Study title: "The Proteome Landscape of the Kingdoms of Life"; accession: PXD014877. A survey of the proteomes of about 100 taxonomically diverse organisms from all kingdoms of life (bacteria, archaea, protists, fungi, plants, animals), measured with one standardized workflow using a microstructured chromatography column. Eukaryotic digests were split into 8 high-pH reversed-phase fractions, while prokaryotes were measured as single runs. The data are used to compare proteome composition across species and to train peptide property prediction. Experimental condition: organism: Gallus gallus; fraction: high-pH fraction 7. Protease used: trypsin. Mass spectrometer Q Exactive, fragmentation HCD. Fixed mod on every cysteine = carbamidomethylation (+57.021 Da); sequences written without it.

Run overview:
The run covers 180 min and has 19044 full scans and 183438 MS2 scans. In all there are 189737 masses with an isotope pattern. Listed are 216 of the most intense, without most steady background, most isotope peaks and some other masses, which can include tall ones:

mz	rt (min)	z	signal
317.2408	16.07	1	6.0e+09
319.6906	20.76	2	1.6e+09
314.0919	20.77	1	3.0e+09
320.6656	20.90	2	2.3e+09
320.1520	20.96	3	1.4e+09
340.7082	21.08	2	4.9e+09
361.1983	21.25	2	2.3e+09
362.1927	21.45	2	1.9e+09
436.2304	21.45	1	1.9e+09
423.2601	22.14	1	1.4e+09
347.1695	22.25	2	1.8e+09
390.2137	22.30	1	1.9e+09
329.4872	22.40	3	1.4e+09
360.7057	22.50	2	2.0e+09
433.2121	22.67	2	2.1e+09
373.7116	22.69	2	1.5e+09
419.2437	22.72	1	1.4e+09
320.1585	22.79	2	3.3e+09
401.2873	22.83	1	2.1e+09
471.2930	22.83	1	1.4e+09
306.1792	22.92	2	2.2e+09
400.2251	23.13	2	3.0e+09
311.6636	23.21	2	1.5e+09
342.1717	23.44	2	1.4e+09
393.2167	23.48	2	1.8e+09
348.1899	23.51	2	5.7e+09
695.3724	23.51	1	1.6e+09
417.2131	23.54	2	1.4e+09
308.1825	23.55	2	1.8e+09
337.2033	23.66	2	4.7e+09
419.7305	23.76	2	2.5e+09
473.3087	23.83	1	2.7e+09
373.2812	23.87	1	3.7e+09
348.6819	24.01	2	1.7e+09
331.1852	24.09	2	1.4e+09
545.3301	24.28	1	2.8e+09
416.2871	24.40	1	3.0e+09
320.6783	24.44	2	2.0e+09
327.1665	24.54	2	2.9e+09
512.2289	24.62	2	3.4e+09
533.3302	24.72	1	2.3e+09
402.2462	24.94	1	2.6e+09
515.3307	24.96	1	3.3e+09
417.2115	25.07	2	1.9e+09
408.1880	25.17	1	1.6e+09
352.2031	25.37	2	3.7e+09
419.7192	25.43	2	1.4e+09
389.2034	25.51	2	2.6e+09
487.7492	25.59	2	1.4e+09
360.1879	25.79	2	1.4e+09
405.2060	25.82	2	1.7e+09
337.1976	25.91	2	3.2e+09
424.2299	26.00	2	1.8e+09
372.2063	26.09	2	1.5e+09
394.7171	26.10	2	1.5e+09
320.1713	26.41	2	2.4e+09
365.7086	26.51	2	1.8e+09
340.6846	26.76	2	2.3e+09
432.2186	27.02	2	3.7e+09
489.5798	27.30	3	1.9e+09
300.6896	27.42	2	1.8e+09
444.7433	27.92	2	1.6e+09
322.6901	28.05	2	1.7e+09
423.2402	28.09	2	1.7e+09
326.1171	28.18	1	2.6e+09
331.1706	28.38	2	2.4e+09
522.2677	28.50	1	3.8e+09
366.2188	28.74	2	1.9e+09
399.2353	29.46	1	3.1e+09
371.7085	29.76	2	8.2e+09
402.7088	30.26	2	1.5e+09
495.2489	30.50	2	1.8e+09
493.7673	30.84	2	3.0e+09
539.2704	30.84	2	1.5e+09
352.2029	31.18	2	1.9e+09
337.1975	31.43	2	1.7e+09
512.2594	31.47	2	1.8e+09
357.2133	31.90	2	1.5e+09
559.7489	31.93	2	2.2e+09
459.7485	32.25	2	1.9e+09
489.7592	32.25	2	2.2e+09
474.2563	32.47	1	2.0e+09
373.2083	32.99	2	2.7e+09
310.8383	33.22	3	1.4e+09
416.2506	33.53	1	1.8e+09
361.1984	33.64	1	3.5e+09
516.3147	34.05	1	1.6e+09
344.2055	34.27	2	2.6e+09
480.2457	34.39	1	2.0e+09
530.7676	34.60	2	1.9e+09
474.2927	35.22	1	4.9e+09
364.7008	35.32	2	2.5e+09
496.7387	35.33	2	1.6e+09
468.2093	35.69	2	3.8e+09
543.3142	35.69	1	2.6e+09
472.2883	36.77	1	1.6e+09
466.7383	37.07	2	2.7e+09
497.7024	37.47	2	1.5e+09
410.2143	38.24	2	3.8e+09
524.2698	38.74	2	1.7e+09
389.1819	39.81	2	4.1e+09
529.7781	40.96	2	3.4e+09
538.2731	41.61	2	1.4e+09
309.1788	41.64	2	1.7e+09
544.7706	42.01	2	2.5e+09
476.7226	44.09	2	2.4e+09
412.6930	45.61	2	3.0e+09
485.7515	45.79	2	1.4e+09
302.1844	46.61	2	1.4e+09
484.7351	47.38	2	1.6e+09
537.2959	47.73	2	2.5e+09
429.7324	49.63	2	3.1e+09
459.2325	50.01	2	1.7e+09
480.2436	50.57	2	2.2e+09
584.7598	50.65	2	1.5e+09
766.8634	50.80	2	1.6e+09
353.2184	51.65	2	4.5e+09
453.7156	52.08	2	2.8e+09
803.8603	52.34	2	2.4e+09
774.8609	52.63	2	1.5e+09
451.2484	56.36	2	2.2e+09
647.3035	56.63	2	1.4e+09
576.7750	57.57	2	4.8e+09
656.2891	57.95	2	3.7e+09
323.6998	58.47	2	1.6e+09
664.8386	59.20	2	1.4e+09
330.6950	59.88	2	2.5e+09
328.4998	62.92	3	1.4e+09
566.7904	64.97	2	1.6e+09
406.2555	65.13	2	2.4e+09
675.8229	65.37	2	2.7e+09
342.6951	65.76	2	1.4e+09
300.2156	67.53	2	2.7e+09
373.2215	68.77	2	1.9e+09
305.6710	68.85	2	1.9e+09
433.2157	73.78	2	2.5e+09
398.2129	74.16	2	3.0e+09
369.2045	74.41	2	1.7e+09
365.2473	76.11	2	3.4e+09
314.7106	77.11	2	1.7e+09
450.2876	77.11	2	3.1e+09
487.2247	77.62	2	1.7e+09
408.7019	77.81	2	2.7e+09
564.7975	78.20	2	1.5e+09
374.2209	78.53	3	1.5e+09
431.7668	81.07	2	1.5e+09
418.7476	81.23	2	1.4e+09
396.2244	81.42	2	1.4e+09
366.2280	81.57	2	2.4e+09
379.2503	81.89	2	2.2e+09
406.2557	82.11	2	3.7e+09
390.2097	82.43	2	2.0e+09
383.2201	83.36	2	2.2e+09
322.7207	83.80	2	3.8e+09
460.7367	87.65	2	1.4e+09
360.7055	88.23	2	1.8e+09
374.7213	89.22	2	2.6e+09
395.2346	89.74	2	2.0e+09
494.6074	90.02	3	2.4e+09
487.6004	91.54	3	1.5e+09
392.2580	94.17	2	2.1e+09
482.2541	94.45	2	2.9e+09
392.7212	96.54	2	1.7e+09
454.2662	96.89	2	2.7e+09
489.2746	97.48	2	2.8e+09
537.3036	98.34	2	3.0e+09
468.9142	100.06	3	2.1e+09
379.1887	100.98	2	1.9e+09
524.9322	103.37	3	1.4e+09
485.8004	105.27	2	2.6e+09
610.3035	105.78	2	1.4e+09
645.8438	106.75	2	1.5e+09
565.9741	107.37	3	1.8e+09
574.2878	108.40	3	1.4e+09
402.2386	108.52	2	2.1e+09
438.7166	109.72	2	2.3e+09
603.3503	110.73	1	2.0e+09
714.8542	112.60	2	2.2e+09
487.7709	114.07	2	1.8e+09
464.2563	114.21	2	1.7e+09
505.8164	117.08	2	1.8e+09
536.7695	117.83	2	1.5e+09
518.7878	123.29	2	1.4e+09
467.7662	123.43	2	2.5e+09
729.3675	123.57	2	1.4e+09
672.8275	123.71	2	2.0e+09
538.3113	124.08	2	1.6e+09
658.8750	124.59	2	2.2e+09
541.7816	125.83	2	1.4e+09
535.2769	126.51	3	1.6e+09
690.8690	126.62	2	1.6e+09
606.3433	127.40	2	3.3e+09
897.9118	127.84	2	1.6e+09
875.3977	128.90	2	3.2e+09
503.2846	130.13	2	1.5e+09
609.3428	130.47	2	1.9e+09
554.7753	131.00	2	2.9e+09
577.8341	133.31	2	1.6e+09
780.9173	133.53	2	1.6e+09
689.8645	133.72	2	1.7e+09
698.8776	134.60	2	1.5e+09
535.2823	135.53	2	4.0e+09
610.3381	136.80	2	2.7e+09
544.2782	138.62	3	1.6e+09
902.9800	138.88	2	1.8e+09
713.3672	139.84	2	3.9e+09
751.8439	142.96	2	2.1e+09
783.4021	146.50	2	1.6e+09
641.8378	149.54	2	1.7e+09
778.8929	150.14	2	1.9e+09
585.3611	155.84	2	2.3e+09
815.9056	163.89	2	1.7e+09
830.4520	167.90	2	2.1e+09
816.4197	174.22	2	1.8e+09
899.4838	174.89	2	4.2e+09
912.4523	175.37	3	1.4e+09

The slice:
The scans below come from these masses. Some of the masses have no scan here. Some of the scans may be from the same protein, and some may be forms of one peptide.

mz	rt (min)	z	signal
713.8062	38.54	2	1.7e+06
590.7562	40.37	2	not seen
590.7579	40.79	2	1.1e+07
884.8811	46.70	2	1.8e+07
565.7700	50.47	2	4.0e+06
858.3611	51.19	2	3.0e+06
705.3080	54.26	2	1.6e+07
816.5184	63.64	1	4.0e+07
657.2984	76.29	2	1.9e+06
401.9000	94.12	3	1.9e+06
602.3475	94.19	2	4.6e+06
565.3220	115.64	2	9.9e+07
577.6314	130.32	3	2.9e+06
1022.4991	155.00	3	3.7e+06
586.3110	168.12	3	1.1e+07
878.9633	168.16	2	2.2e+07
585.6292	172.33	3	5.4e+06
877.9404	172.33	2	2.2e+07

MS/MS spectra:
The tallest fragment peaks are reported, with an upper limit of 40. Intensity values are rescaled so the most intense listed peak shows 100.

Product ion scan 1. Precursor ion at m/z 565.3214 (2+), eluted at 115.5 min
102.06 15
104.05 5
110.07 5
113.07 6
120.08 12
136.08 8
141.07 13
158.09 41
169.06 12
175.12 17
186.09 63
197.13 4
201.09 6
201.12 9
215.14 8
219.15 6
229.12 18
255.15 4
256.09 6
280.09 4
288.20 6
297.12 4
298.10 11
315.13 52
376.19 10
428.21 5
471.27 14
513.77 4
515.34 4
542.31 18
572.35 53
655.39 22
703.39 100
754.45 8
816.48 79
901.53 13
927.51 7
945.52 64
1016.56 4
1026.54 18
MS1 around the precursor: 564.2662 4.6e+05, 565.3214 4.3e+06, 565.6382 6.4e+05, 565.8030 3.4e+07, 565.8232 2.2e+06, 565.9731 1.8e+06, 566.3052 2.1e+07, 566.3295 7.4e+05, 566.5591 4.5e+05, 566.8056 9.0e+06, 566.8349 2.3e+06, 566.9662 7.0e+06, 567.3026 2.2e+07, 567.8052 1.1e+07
Matched peaks:
  175.12 y1+ +R
  471.27 y5+
  542.31 y6+ +A
  655.39 y7+ +L
  754.45 y8+ +V
  901.53 y9+ +F
  229.12 b2+ +VE
  376.19 b3+ +F
  158.09 y1-NH3+
  255.15 y2-NH3+
  201.12 a2+
  102.06 Imm-E
  120.08 Imm-F
Sequences that fit:
1) VEFVLAGAAPR (prob. 99%)
Protein: Glycosylated lysosomal membrane protein (GLMP, A0A8V1AHX4)
Probable co-eluting peptide: NAEIMGNILR (2+, m/z 565.80): b2+ 186.09, y2+ 288.20, b3+ 315.13, b4+ 428.21, y5+ 572.35, y6+ 703.39, y7+ 816.48, y8+ 945.52, y9+ 1016.56

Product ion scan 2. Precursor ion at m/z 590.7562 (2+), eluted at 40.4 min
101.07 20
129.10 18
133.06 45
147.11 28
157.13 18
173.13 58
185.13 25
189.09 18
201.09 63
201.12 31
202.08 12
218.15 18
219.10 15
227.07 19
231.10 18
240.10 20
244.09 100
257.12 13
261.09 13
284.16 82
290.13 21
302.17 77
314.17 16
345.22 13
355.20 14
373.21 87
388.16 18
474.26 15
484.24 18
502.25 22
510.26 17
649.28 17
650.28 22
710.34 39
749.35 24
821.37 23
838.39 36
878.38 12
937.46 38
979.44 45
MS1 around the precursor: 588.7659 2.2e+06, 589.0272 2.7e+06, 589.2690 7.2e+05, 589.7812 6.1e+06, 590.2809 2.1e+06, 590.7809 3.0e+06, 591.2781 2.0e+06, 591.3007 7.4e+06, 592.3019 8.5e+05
Matched peaks:
  147.11 y1+ +K
  373.21 y3+ +PE
  474.26 y4+ +T
  979.44 y8+
  202.08 b2+ +NS
  129.10 y1-H2O+
  355.20 y3-H2O+
  101.07 Imm-Q
Sequences that fit:
1) NSDQDFTPEK (prob. 90%)
Protein: Hepatoma-derived growth factor-related protein 2 (HDGFRP2, A0A8V1A7X4)
Probable co-eluting peptide: DQVQAEYEAK (2+, m/z 590.78): y2+ 218.15, b2+ 244.09, y4+ 510.26, y6+ 710.34, y7+ 838.39, y8+ 937.46

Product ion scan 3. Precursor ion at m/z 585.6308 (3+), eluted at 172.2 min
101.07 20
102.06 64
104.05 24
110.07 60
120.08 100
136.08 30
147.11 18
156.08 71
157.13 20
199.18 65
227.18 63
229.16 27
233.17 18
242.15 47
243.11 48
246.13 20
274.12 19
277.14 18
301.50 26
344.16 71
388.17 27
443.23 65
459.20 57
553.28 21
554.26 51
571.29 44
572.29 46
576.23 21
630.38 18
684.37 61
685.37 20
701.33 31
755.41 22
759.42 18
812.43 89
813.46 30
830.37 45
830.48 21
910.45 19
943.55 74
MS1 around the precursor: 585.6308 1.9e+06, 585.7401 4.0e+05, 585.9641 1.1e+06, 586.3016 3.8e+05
Matched peaks:
  156.08 y1+ +H
  243.11 y2+ +S
  344.16 y3+ +T
  443.23 y4+ +V
  571.29 y5+ +Q
  684.37 y6+ +L
  755.41 y7+ +A
  812.43 y8+ +G
  274.12 b2+ +CL
  388.17 b3+ +N
  459.20 b4+ +A
  572.29 b5+ +L
  701.33 b6+ +E
  830.37 b7+ +E
  553.28 y5-H2O+
  554.26 y5-NH3+
  277.14 y5-H2O++
  246.13 a2+
  242.15 LQ internal
  101.07 Imm-Q
  102.06 Imm-E
  110.07 Imm-H
Sequences that fit:
1) CLNALEELGALQVTSH (prob. 99%)
Protein: Hepatoma-derived growth factor-related protein 2 (HDGFRP2, A0A8V1A7X4)

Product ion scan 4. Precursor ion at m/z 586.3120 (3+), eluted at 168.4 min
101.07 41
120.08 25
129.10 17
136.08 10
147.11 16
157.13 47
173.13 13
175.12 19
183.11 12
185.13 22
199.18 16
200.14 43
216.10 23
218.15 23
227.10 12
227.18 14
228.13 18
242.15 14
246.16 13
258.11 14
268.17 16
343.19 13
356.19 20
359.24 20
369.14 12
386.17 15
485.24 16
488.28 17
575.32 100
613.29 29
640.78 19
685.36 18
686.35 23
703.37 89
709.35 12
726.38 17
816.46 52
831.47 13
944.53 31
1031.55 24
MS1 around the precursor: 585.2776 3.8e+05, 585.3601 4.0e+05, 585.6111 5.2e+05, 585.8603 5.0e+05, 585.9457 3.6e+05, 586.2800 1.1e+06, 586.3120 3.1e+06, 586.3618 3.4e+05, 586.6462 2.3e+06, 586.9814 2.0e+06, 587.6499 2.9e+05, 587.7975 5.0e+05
Matched peaks:
  175.12 y1+ +R
  246.16 y2+ +A
  359.24 y3+ +L
  488.28 y4+ +E
  575.32 y5+ +S
  703.37 y6+ +Q
  816.46 y7+ +L
  1031.55 y9+ +SQ
  228.13 b2+ +NL
  356.19 b3+ +Q
  485.24 b4+ +E
  613.29 b5+ +Q
  726.38 b6+ +I
  685.36 y6-H2O+
  686.35 y6-NH3+
  343.19 y6-H2O++
  709.35 b6-NH3+
  200.14 a2+
  157.13 LA-CO internal
  185.13 LA internal
  216.10 SQ internal
  242.15 LQ internal
  258.11 QE internal
  386.17 QEQ internal
  101.07 Imm-Q
Sequences that fit:
1) NLQEQISQLQSELAR (prob. 99%)
Protein: Nucleoprotein TPR (TPR, A0A8V0ZIK0)

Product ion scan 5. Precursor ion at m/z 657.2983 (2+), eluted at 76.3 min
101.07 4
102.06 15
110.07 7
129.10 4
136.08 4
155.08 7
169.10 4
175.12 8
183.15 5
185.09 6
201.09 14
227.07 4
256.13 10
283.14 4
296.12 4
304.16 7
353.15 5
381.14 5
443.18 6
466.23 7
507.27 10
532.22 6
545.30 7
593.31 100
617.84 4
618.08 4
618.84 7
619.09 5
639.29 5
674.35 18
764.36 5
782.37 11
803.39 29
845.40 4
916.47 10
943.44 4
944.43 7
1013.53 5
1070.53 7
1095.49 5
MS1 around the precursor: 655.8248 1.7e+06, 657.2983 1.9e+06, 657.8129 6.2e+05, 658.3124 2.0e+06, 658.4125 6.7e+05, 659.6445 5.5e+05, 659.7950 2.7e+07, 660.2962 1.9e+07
Matched peaks:
  532.22 y5+
  155.08 b2+ +GP
  283.14 b4+ +GA
  782.37 b9+
  1095.49 b12+ +PSE
  201.09 y2-H2O+
  764.36 b9-H2O+
  102.06 Imm-E
Sequences that fit:
1) GPGAGELEAPSEEA (prob. 90%)
Protein: Hepatoma-derived growth factor-related protein 2 (HDGFRP2, A0A8V1A7X4)

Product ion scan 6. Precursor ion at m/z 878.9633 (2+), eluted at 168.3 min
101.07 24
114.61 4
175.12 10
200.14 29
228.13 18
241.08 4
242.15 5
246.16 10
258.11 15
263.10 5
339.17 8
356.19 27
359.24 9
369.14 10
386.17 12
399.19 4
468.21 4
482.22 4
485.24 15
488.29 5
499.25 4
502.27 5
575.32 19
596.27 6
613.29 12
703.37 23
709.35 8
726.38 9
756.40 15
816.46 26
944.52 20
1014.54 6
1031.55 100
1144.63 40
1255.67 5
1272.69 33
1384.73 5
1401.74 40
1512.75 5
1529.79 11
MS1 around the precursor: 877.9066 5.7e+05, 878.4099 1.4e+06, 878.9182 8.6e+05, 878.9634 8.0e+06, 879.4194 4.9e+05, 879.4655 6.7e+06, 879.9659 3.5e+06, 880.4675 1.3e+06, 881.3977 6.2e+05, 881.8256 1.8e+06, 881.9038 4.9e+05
The same neutral mass as scan 4, at another charge and at about the same time. The peaks in common include that scan's y1+, y2+, y3+, y4+, y5+, y6+, y7+ and y9+.
Matched peaks:
  175.12 y1+ +R
  246.16 y2+ +A
  359.24 y3+ +L
  488.29 y4+ +E
  575.32 y5+ +S
  703.37 y6+ +Q
  816.46 y7+ +L
  944.52 y8+ +Q
  1031.55 y9+ +S
  1144.63 y10+ +I
  1272.69 y11+ +Q
  1401.74 y12+ +E
  1529.79 y13+ +Q
  228.13 b2+ +NL
  356.19 b3+ +Q
  485.24 b4+ +E
  613.29 b5+ +Q
  726.38 b6+ +I
  1255.67 y11-NH3+
  1512.75 y13-NH3+
  756.40 y13-H2O++
  339.17 b3-NH3+
  468.21 b4-NH3+
  596.27 b5-NH3+
  709.35 b6-NH3+
  200.14 a2+
  242.15 LQ internal
  258.11 QE internal
  386.17 QEQ internal
  499.25 LQEQ internal
  101.07 Imm-Q
Sequences that fit:
1) NLQEQISQLQSELAR (prob. 99%)
Protein: Nucleoprotein TPR (TPR, A0A8V0ZIK0)

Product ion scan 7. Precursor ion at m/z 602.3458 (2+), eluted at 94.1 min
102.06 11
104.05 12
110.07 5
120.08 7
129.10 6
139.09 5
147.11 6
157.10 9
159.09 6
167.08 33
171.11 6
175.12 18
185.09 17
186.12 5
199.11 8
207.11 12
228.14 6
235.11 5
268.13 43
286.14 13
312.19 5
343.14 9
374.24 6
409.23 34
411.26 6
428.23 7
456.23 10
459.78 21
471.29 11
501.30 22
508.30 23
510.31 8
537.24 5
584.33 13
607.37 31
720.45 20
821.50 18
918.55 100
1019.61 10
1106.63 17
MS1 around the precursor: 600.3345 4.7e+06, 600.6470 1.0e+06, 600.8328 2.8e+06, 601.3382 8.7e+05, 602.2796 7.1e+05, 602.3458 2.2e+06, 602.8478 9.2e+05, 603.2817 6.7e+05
Matched peaks:
  175.12 y1+ +R
  409.23 y3+ +PH
  508.30 y4+ +V
  607.37 y5+ +V
  720.45 y6+ +L
  821.50 y7+ +T
  918.55 y8+ +P
  459.78 y8++
  1019.61 y9+ +T
  510.31 y9++
  1106.63 y10+ +S
  185.09 b2+ +PS
  286.14 b3+ +T
  501.30 y9-H2O++
  167.08 b2-H2O+
  268.13 b3-H2O+
  157.10 a2+
  171.11 TP-CO internal
  199.11 TP internal
  312.19 PTL internal
  411.26 PTLV internal
  110.07 Imm-H
Sequences that fit:
1) PSTPTLVVPHR (prob. 99%)
Protein: Nucleoprotein TPR (TPR, A0A8V0ZIK0)

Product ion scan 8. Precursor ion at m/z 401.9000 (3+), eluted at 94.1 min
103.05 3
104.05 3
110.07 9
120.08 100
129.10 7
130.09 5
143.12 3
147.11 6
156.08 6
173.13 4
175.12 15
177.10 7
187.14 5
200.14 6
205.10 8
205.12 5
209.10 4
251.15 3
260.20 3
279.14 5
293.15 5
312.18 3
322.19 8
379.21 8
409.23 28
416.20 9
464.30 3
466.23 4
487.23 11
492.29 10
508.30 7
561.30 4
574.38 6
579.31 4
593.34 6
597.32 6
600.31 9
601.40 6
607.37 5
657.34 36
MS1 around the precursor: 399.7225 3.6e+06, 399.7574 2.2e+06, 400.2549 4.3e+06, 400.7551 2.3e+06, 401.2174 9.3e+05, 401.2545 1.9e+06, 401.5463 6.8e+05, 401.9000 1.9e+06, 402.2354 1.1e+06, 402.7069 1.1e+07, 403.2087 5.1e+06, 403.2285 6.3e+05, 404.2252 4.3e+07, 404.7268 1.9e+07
The same neutral mass as scan 7, in a different charge state and at about the same time. The peaks in common include that scan's y1+, y3+, y4+ and y5+.
Matched peaks:
  175.12 y1+ +R
  312.18 y2+ +H
  409.23 y3+ +P
  205.12 y3++
  508.30 y4+ +V
  607.37 y5+ +V
  597.32 b6+
  466.23 b5-H2O+
  579.31 b6-H2O+
  110.07 Imm-H
Sequences that fit:
1) PSTPTLVVPHR (prob. 99%)
Protein: Nucleoprotein TPR (TPR, A0A8V0ZIK0)

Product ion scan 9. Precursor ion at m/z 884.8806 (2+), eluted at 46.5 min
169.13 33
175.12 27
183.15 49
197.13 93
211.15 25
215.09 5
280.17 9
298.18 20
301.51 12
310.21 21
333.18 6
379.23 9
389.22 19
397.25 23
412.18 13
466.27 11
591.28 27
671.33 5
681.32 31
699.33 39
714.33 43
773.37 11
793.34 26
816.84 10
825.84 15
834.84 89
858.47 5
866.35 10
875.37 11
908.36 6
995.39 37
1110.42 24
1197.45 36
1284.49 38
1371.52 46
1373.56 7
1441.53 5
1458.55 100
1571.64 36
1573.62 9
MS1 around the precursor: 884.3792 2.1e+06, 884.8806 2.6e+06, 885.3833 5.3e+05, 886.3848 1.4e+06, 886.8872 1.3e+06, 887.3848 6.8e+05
Matched peaks:
  175.12 y1+ +R
  389.22 y3+ +VD
  591.28 y5+ +SD
  793.34 y7+ +SD
  908.36 y8+ +D
  995.39 y9+ +S
  1110.42 y10+ +D
  1197.45 y11+ +S
  1284.49 y12+ +S
  1371.52 y13+ +S
  1458.55 y14+ +S
  1571.64 y15+ +I
  834.84 y16++ +P
  197.13 b2+ +VP
  310.21 b3+ +I
  397.25 b4+ +S
  773.37 b8+
  1441.53 y14-NH3+
  825.84 y16-H2O++
  379.23 b4-H2O+
  466.27 b5-H2O+
  169.13 a2+
  875.37 p-H2O++
  183.15 PI-CO internal
  211.15 PI internal
  280.17 PIS-H2O internal
  298.18 PIS internal
Sequences that fit:
1) VPISSSSDSDSDSDVDR picked at isotope +1 (prob. 99%)
Protein: Hepatoma-derived growth factor-related protein 2 (HDGFRP2, A0A8V1A7X4)

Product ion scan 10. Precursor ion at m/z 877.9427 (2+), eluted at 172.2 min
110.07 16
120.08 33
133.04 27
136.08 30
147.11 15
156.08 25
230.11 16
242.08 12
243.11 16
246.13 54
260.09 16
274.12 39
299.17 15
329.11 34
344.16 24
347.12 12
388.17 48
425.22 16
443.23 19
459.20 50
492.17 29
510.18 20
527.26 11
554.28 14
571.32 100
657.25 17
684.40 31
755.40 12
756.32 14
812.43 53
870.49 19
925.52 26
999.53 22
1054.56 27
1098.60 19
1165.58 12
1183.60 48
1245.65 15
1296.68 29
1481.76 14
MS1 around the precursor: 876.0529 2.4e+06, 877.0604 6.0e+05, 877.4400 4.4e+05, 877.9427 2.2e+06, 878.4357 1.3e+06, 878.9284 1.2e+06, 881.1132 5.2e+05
Same neutral mass as scan 3, at another charge and at about the same time. Shared peaks include that scan's b3+, b4+, y1+, y2+, y3+, y4+, y7+ and y8+.
Matched peaks:
  156.08 y1+ +H
  243.11 y2+ +S
  344.16 y3+ +T
  443.23 y4+ +V
  755.40 y7+ +ALQ
  812.43 y8+ +G
  925.52 y9+ +L
  1054.56 y10+ +E
  1183.60 y11+ +E
  1296.68 y12+ +L
  1481.76 y14+ +NA
  274.12 b2+ +CL
  388.17 b3+ +N
  459.20 b4+ +A
  425.22 y4-H2O+
  1165.58 y11-H2O+
  554.28 b5-H2O+
  133.04 a1+
  246.13 a2+
  299.17 LNA internal
  110.07 Imm-H
Sequences that fit:
1) CLNALEELGALQVTSH (prob. 99%)
Protein: Hepatoma-derived growth factor-related protein 2 (HDGFRP2, A0A8V1A7X4)

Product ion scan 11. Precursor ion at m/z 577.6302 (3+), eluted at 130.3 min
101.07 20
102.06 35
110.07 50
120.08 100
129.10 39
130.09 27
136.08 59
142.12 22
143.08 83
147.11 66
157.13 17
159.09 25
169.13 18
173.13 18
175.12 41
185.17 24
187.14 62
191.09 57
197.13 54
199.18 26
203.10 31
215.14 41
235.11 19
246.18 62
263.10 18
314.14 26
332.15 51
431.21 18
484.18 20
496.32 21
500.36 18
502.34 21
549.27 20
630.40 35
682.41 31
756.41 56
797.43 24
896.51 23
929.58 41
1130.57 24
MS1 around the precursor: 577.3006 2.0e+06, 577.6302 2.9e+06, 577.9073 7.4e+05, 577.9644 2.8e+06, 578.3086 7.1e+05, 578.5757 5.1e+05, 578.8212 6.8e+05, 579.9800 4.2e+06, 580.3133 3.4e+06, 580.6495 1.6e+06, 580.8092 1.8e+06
Matched peaks:
  147.11 y1+ +K
  246.18 y2+ +V
  496.32 y4+ +HL
  682.41 y5+ +W
  797.43 y6+ +D
  896.51 y7+ +V
  1130.57 y9+ +SM[+15.9949]
  215.14 b2+ +LT
  431.21 b4+ +ES
  129.10 y1-H2O+
  130.09 y1-NH3+
  197.13 b2-H2O+
  187.14 a2+
  102.06 Imm-E
  110.07 Imm-H
  159.09 Imm-W
Sequences that fit:
1) LTESGLSM[+15.9949]VDWHLVK (prob. 99%)
Protein: COX15, cytochrome c oxidase assembly homolog (COX15, F1NMU0)

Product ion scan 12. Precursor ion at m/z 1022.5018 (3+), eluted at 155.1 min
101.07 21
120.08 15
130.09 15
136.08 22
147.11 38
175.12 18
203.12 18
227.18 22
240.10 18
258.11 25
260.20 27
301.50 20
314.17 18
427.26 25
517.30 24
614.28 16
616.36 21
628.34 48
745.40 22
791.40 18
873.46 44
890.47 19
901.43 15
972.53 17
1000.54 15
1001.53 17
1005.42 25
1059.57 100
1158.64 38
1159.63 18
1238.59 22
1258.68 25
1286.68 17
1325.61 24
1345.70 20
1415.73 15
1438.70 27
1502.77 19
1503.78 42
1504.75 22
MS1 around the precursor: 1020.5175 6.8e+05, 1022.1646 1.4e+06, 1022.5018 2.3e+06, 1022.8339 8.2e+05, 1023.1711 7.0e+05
Matched peaks:
  147.11 y1+ +K
  260.20 y2+ +L
  517.30 y4+ +QE
  616.36 y5+ +V
  745.40 y6+ +E
  873.46 y7+ +Q
  972.53 y8+ +V
  1059.57 y9+ +S
  1158.64 y10+ +V
  1286.68 y11+ +Q
  1415.73 y12+ +E
  130.09 y1-NH3+
  203.12 a2+
  240.10 EQ-H2O internal
  258.11 EQ internal
  101.07 Imm-Q
  120.08 Imm-F
Sequences that fit:
1) MVAEAATQSFVEQQEEQVSVQEVQELK picked at isotope +1 (prob. 90%)
Protein: Nucleoprotein TPR (TPR, A0A8V0ZIK0)

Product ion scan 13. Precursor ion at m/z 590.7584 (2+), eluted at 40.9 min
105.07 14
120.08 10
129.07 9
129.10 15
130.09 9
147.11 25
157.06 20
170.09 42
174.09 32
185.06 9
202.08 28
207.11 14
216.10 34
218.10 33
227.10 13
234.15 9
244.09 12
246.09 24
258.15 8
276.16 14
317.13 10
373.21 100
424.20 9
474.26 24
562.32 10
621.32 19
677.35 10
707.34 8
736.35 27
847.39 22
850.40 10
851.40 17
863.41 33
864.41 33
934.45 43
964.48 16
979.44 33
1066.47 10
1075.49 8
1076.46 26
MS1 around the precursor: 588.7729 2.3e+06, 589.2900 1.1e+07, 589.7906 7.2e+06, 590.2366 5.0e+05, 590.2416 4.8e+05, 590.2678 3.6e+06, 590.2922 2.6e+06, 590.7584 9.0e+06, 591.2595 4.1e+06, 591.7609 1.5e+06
The same precursor as scan 2. Recurring here: scan 2's b2+, y1+, y3+, y4+ and y8+.
Matched peaks:
  147.11 y1+ +K
  276.16 y2+ +E
  373.21 y3+ +P
  474.26 y4+ +T
  621.32 y5+ +F
  736.35 y6+ +D
  864.41 y7+ +Q
  979.44 y8+ +D
  1066.47 y9+ +S
  202.08 b2+ +NS
  129.10 y1-H2O+
  130.09 y1-NH3+
  258.15 y2-H2O+
  847.39 y7-NH3+
  185.06 b2-NH3+
  174.09 a2+
  216.10 DQ-CO internal
  227.10 PE internal
  244.09 DQ internal
  120.08 Imm-F
Sequences that fit:
1) NSDQDFTPEK (prob. 99%)
Protein: Hepatoma-derived growth factor-related protein 2 (HDGFRP2, A0A8V1A7X4)

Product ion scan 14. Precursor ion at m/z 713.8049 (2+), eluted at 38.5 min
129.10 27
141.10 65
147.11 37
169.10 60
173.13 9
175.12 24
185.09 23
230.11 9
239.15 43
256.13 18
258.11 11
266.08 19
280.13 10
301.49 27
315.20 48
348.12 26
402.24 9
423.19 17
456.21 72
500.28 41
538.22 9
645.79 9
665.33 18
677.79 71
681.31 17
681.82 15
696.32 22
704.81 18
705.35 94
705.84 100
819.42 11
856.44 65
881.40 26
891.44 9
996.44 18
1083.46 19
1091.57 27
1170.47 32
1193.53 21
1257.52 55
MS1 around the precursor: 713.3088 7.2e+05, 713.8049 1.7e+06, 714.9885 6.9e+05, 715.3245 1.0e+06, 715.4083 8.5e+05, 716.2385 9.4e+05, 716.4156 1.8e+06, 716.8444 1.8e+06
Matched peaks:
  147.11 y1+ +K
  423.19 y3+ +M[+15.9949]E
  665.33 y5+ +LE
  881.40 y7+ +SE
  1083.46 y9+ +SD
  1257.52 y11+ +SS
  677.79 y12++ +P
  169.10 b2+ +AP
  256.13 b3+ +S
  129.10 y1-H2O+
  645.79 y12-CH4SO++
  141.10 a2+
  681.31 p-CH4SO++
Sequences that fit:
1) APSSSDSELEM[+15.9949]EK picked at isotope +1 (prob. 99%)
Protein: Hepatoma-derived growth factor-related protein 2 (HDGFRP2, A0A8V1A7X4)

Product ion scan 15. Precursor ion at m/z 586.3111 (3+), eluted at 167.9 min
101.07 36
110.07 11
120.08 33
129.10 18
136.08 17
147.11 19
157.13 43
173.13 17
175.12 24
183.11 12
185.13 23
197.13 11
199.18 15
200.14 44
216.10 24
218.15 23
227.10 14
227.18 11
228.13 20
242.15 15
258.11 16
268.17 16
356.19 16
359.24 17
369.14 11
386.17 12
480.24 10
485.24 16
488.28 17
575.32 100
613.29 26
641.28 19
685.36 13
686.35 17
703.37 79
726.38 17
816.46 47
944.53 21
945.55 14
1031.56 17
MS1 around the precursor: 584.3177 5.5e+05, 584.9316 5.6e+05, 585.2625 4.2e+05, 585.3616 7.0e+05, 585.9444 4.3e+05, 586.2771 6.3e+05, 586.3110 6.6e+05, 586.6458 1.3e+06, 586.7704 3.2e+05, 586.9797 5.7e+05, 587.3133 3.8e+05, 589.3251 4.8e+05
Same neutral mass as scan 6, in a different charge state and at about the same time. Shared peaks include scan 6's y1+, y3+, y4+, y5+, y6+, y7+, y8+ and y9+.
Matched peaks:
  175.12 y1+ +R
  359.24 y3+ +LA
  488.28 y4+ +E
  575.32 y5+ +S
  703.37 y6+ +Q
  816.46 y7+ +L
  944.53 y8+ +Q
  1031.56 y9+ +S
  228.13 b2+ +NL
  356.19 b3+ +Q
  485.24 b4+ +E
  613.29 b5+ +Q
  726.38 b6+ +I
  685.36 y6-H2O+
  686.35 y6-NH3+
  200.14 a2+
  157.13 LA-CO internal
  185.13 LA internal
  216.10 SQ internal
  242.15 LQ internal
  258.11 QE internal
  386.17 QEQ internal
  101.07 Imm-Q
Sequences that fit:
1) NLQEQISQLQSELAR (prob. 99%)
Protein: Nucleoprotein TPR (TPR, A0A8V0ZIK0)

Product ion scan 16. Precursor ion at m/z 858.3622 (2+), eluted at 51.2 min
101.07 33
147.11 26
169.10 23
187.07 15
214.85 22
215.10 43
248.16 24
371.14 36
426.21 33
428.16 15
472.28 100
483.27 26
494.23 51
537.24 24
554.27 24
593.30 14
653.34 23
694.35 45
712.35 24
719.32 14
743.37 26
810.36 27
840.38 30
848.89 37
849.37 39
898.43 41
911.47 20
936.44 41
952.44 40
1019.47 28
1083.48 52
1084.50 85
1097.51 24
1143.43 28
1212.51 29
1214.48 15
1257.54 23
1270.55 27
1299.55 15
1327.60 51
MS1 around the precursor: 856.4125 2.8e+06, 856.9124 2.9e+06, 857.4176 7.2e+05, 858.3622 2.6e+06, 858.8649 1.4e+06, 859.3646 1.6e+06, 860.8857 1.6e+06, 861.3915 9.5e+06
Matched peaks:
  147.11 y1+ +K
  248.16 y2+ +T
  494.23 y4+ +DM
  593.30 y5+ +V
  694.35 y6+ +T
  936.44 y9+ +GNA
  1083.48 y10+ +M[+15.9949]
  1212.51 y11+ +E
  1299.55 y12+ +S
  215.10 b2+ +VD
Sequences that fit:
1) VDSDSEM[+15.9949]GNATVDMTK (prob. 99%)
Protein: Hepatoma-derived growth factor-related protein 2 (HDGFRP2, A0A8V1A7X4)

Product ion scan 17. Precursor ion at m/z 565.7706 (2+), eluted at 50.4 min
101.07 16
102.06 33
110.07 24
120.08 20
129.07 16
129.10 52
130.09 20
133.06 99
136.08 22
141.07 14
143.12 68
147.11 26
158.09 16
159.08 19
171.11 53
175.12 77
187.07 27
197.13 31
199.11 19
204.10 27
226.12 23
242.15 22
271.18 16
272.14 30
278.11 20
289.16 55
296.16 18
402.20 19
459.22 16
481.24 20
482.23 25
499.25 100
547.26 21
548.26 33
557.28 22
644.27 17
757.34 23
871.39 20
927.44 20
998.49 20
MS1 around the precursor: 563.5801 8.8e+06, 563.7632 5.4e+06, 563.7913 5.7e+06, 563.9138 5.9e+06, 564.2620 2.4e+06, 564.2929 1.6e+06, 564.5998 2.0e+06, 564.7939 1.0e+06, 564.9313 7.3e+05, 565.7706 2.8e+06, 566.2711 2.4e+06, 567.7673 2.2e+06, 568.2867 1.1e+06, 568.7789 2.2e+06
Matched peaks:
  133.06 y1+ +N
  204.10 y2+ +A
  402.20 y4+ +PT
  499.25 y5+ +P
  171.11 b2+ +GI
  242.15 b3+ +A
  927.44 b10+
  998.49 b11+ +A
  187.07 y2-NH3+
  481.24 y5-H2O+
  482.23 y5-NH3+
  143.12 a2+
  141.07 AS-H2O internal
  159.08 AS internal
  199.11 PT internal
  296.16 PPT internal
Sequences that fit:
1) GIASTSDPPTAN (prob. 99%)
Protein: Nucleoprotein TPR (TPR, A0A8V0ZIK0)

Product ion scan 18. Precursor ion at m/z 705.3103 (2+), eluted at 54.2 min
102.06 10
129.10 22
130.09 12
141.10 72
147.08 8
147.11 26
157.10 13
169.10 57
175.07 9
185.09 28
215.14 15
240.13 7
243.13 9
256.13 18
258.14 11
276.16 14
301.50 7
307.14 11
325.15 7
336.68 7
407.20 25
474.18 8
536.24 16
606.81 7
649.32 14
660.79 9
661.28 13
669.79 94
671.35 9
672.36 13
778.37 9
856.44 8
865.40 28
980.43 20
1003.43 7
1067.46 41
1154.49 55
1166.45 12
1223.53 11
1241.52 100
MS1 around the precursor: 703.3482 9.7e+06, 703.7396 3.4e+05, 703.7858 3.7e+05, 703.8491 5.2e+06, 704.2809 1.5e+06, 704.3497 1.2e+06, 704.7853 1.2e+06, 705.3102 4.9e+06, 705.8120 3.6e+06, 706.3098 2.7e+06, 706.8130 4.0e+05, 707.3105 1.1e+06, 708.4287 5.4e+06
Matched peaks:
  147.11 y1+ +K
  276.16 y2+ +E
  407.20 y3+ +M
  536.24 y4+ +E
  649.32 y5+ +L
  778.37 y6+ +E
  865.40 y7+ +S
  980.43 y8+ +D
  1067.46 y9+ +S
  1154.49 y10+ +S
  1241.52 y11+ +S
  669.79 y12++ +P
  169.10 b2+ +AP
  256.13 b3+ +S
  1003.43 b10+
  129.10 y1-H2O+
  130.09 y1-NH3+
  258.14 y2-H2O+
  660.79 y12-H2O++
  661.28 y12-NH3++
  325.15 b4-H2O+
  141.10 a2+
  147.08 SS-CO internal
  157.10 PS-CO internal
  175.07 SS internal
  185.09 PS internal
  215.14 EL-CO internal
  243.13 EL internal
  474.18 PSSSD internal
  102.06 Imm-E
Sequences that fit:
1) APSSSDSELEMEK (prob. 99%)
Protein: Hepatoma-derived growth factor-related protein 2 (HDGFRP2, A0A8V1A7X4)

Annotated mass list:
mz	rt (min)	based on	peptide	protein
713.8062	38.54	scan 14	APSSSDSELEM[+15.9949]EK picked at isotope +1	HDGFRP2
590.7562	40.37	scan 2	NSDQDFTPEK	HDGFRP2
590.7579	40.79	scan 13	NSDQDFTPEK	HDGFRP2
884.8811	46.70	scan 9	VPISSSSDSDSDSDVDR picked at isotope +1	HDGFRP2
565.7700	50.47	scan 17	GIASTSDPPTAN	TPR
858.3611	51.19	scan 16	VDSDSEM[+15.9949]GNATVDMTK	HDGFRP2
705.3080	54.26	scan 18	APSSSDSELEMEK	HDGFRP2
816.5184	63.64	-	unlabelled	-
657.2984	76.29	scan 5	GPGAGELEAPSEEA	HDGFRP2
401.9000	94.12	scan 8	PSTPTLVVPHR	TPR
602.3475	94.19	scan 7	PSTPTLVVPHR	TPR
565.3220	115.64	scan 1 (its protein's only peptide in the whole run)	VEFVLAGAAPR	GLMP (rests on one peptide)
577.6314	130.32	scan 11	LTESGLSM[+15.9949]VDWHLVK	COX15
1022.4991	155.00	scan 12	MVAEAATQSFVEQQEEQVSVQEVQELK picked at isotope +1	TPR
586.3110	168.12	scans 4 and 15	NLQEQISQLQSELAR	TPR
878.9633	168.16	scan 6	NLQEQISQLQSELAR	TPR
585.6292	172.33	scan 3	CLNALEELGALQVTSH	HDGFRP2
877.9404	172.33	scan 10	CLNALEELGALQVTSH	HDGFRP2

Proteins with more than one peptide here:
- Scans 2, 3, 5, 9, 10, 13, 14, 16 and 18: 6 peptides of Hepatoma-derived growth factor-related protein 2 (HDGFRP2, A0A8V1A7X4). These scans cover residues 191-200, 230-245, 285-301, 375-387, 472-487 and 600-613 of its 641 residues.
- Scans 4, 6, 7, 8, 12, 15 and 17: 4 peptides of Nucleoprotein TPR (TPR, A0A8V0ZIK0). These scans cover residues 1544-1570, 1603-1617, 1747-1758 and 2225-2235 of its 2454 residues.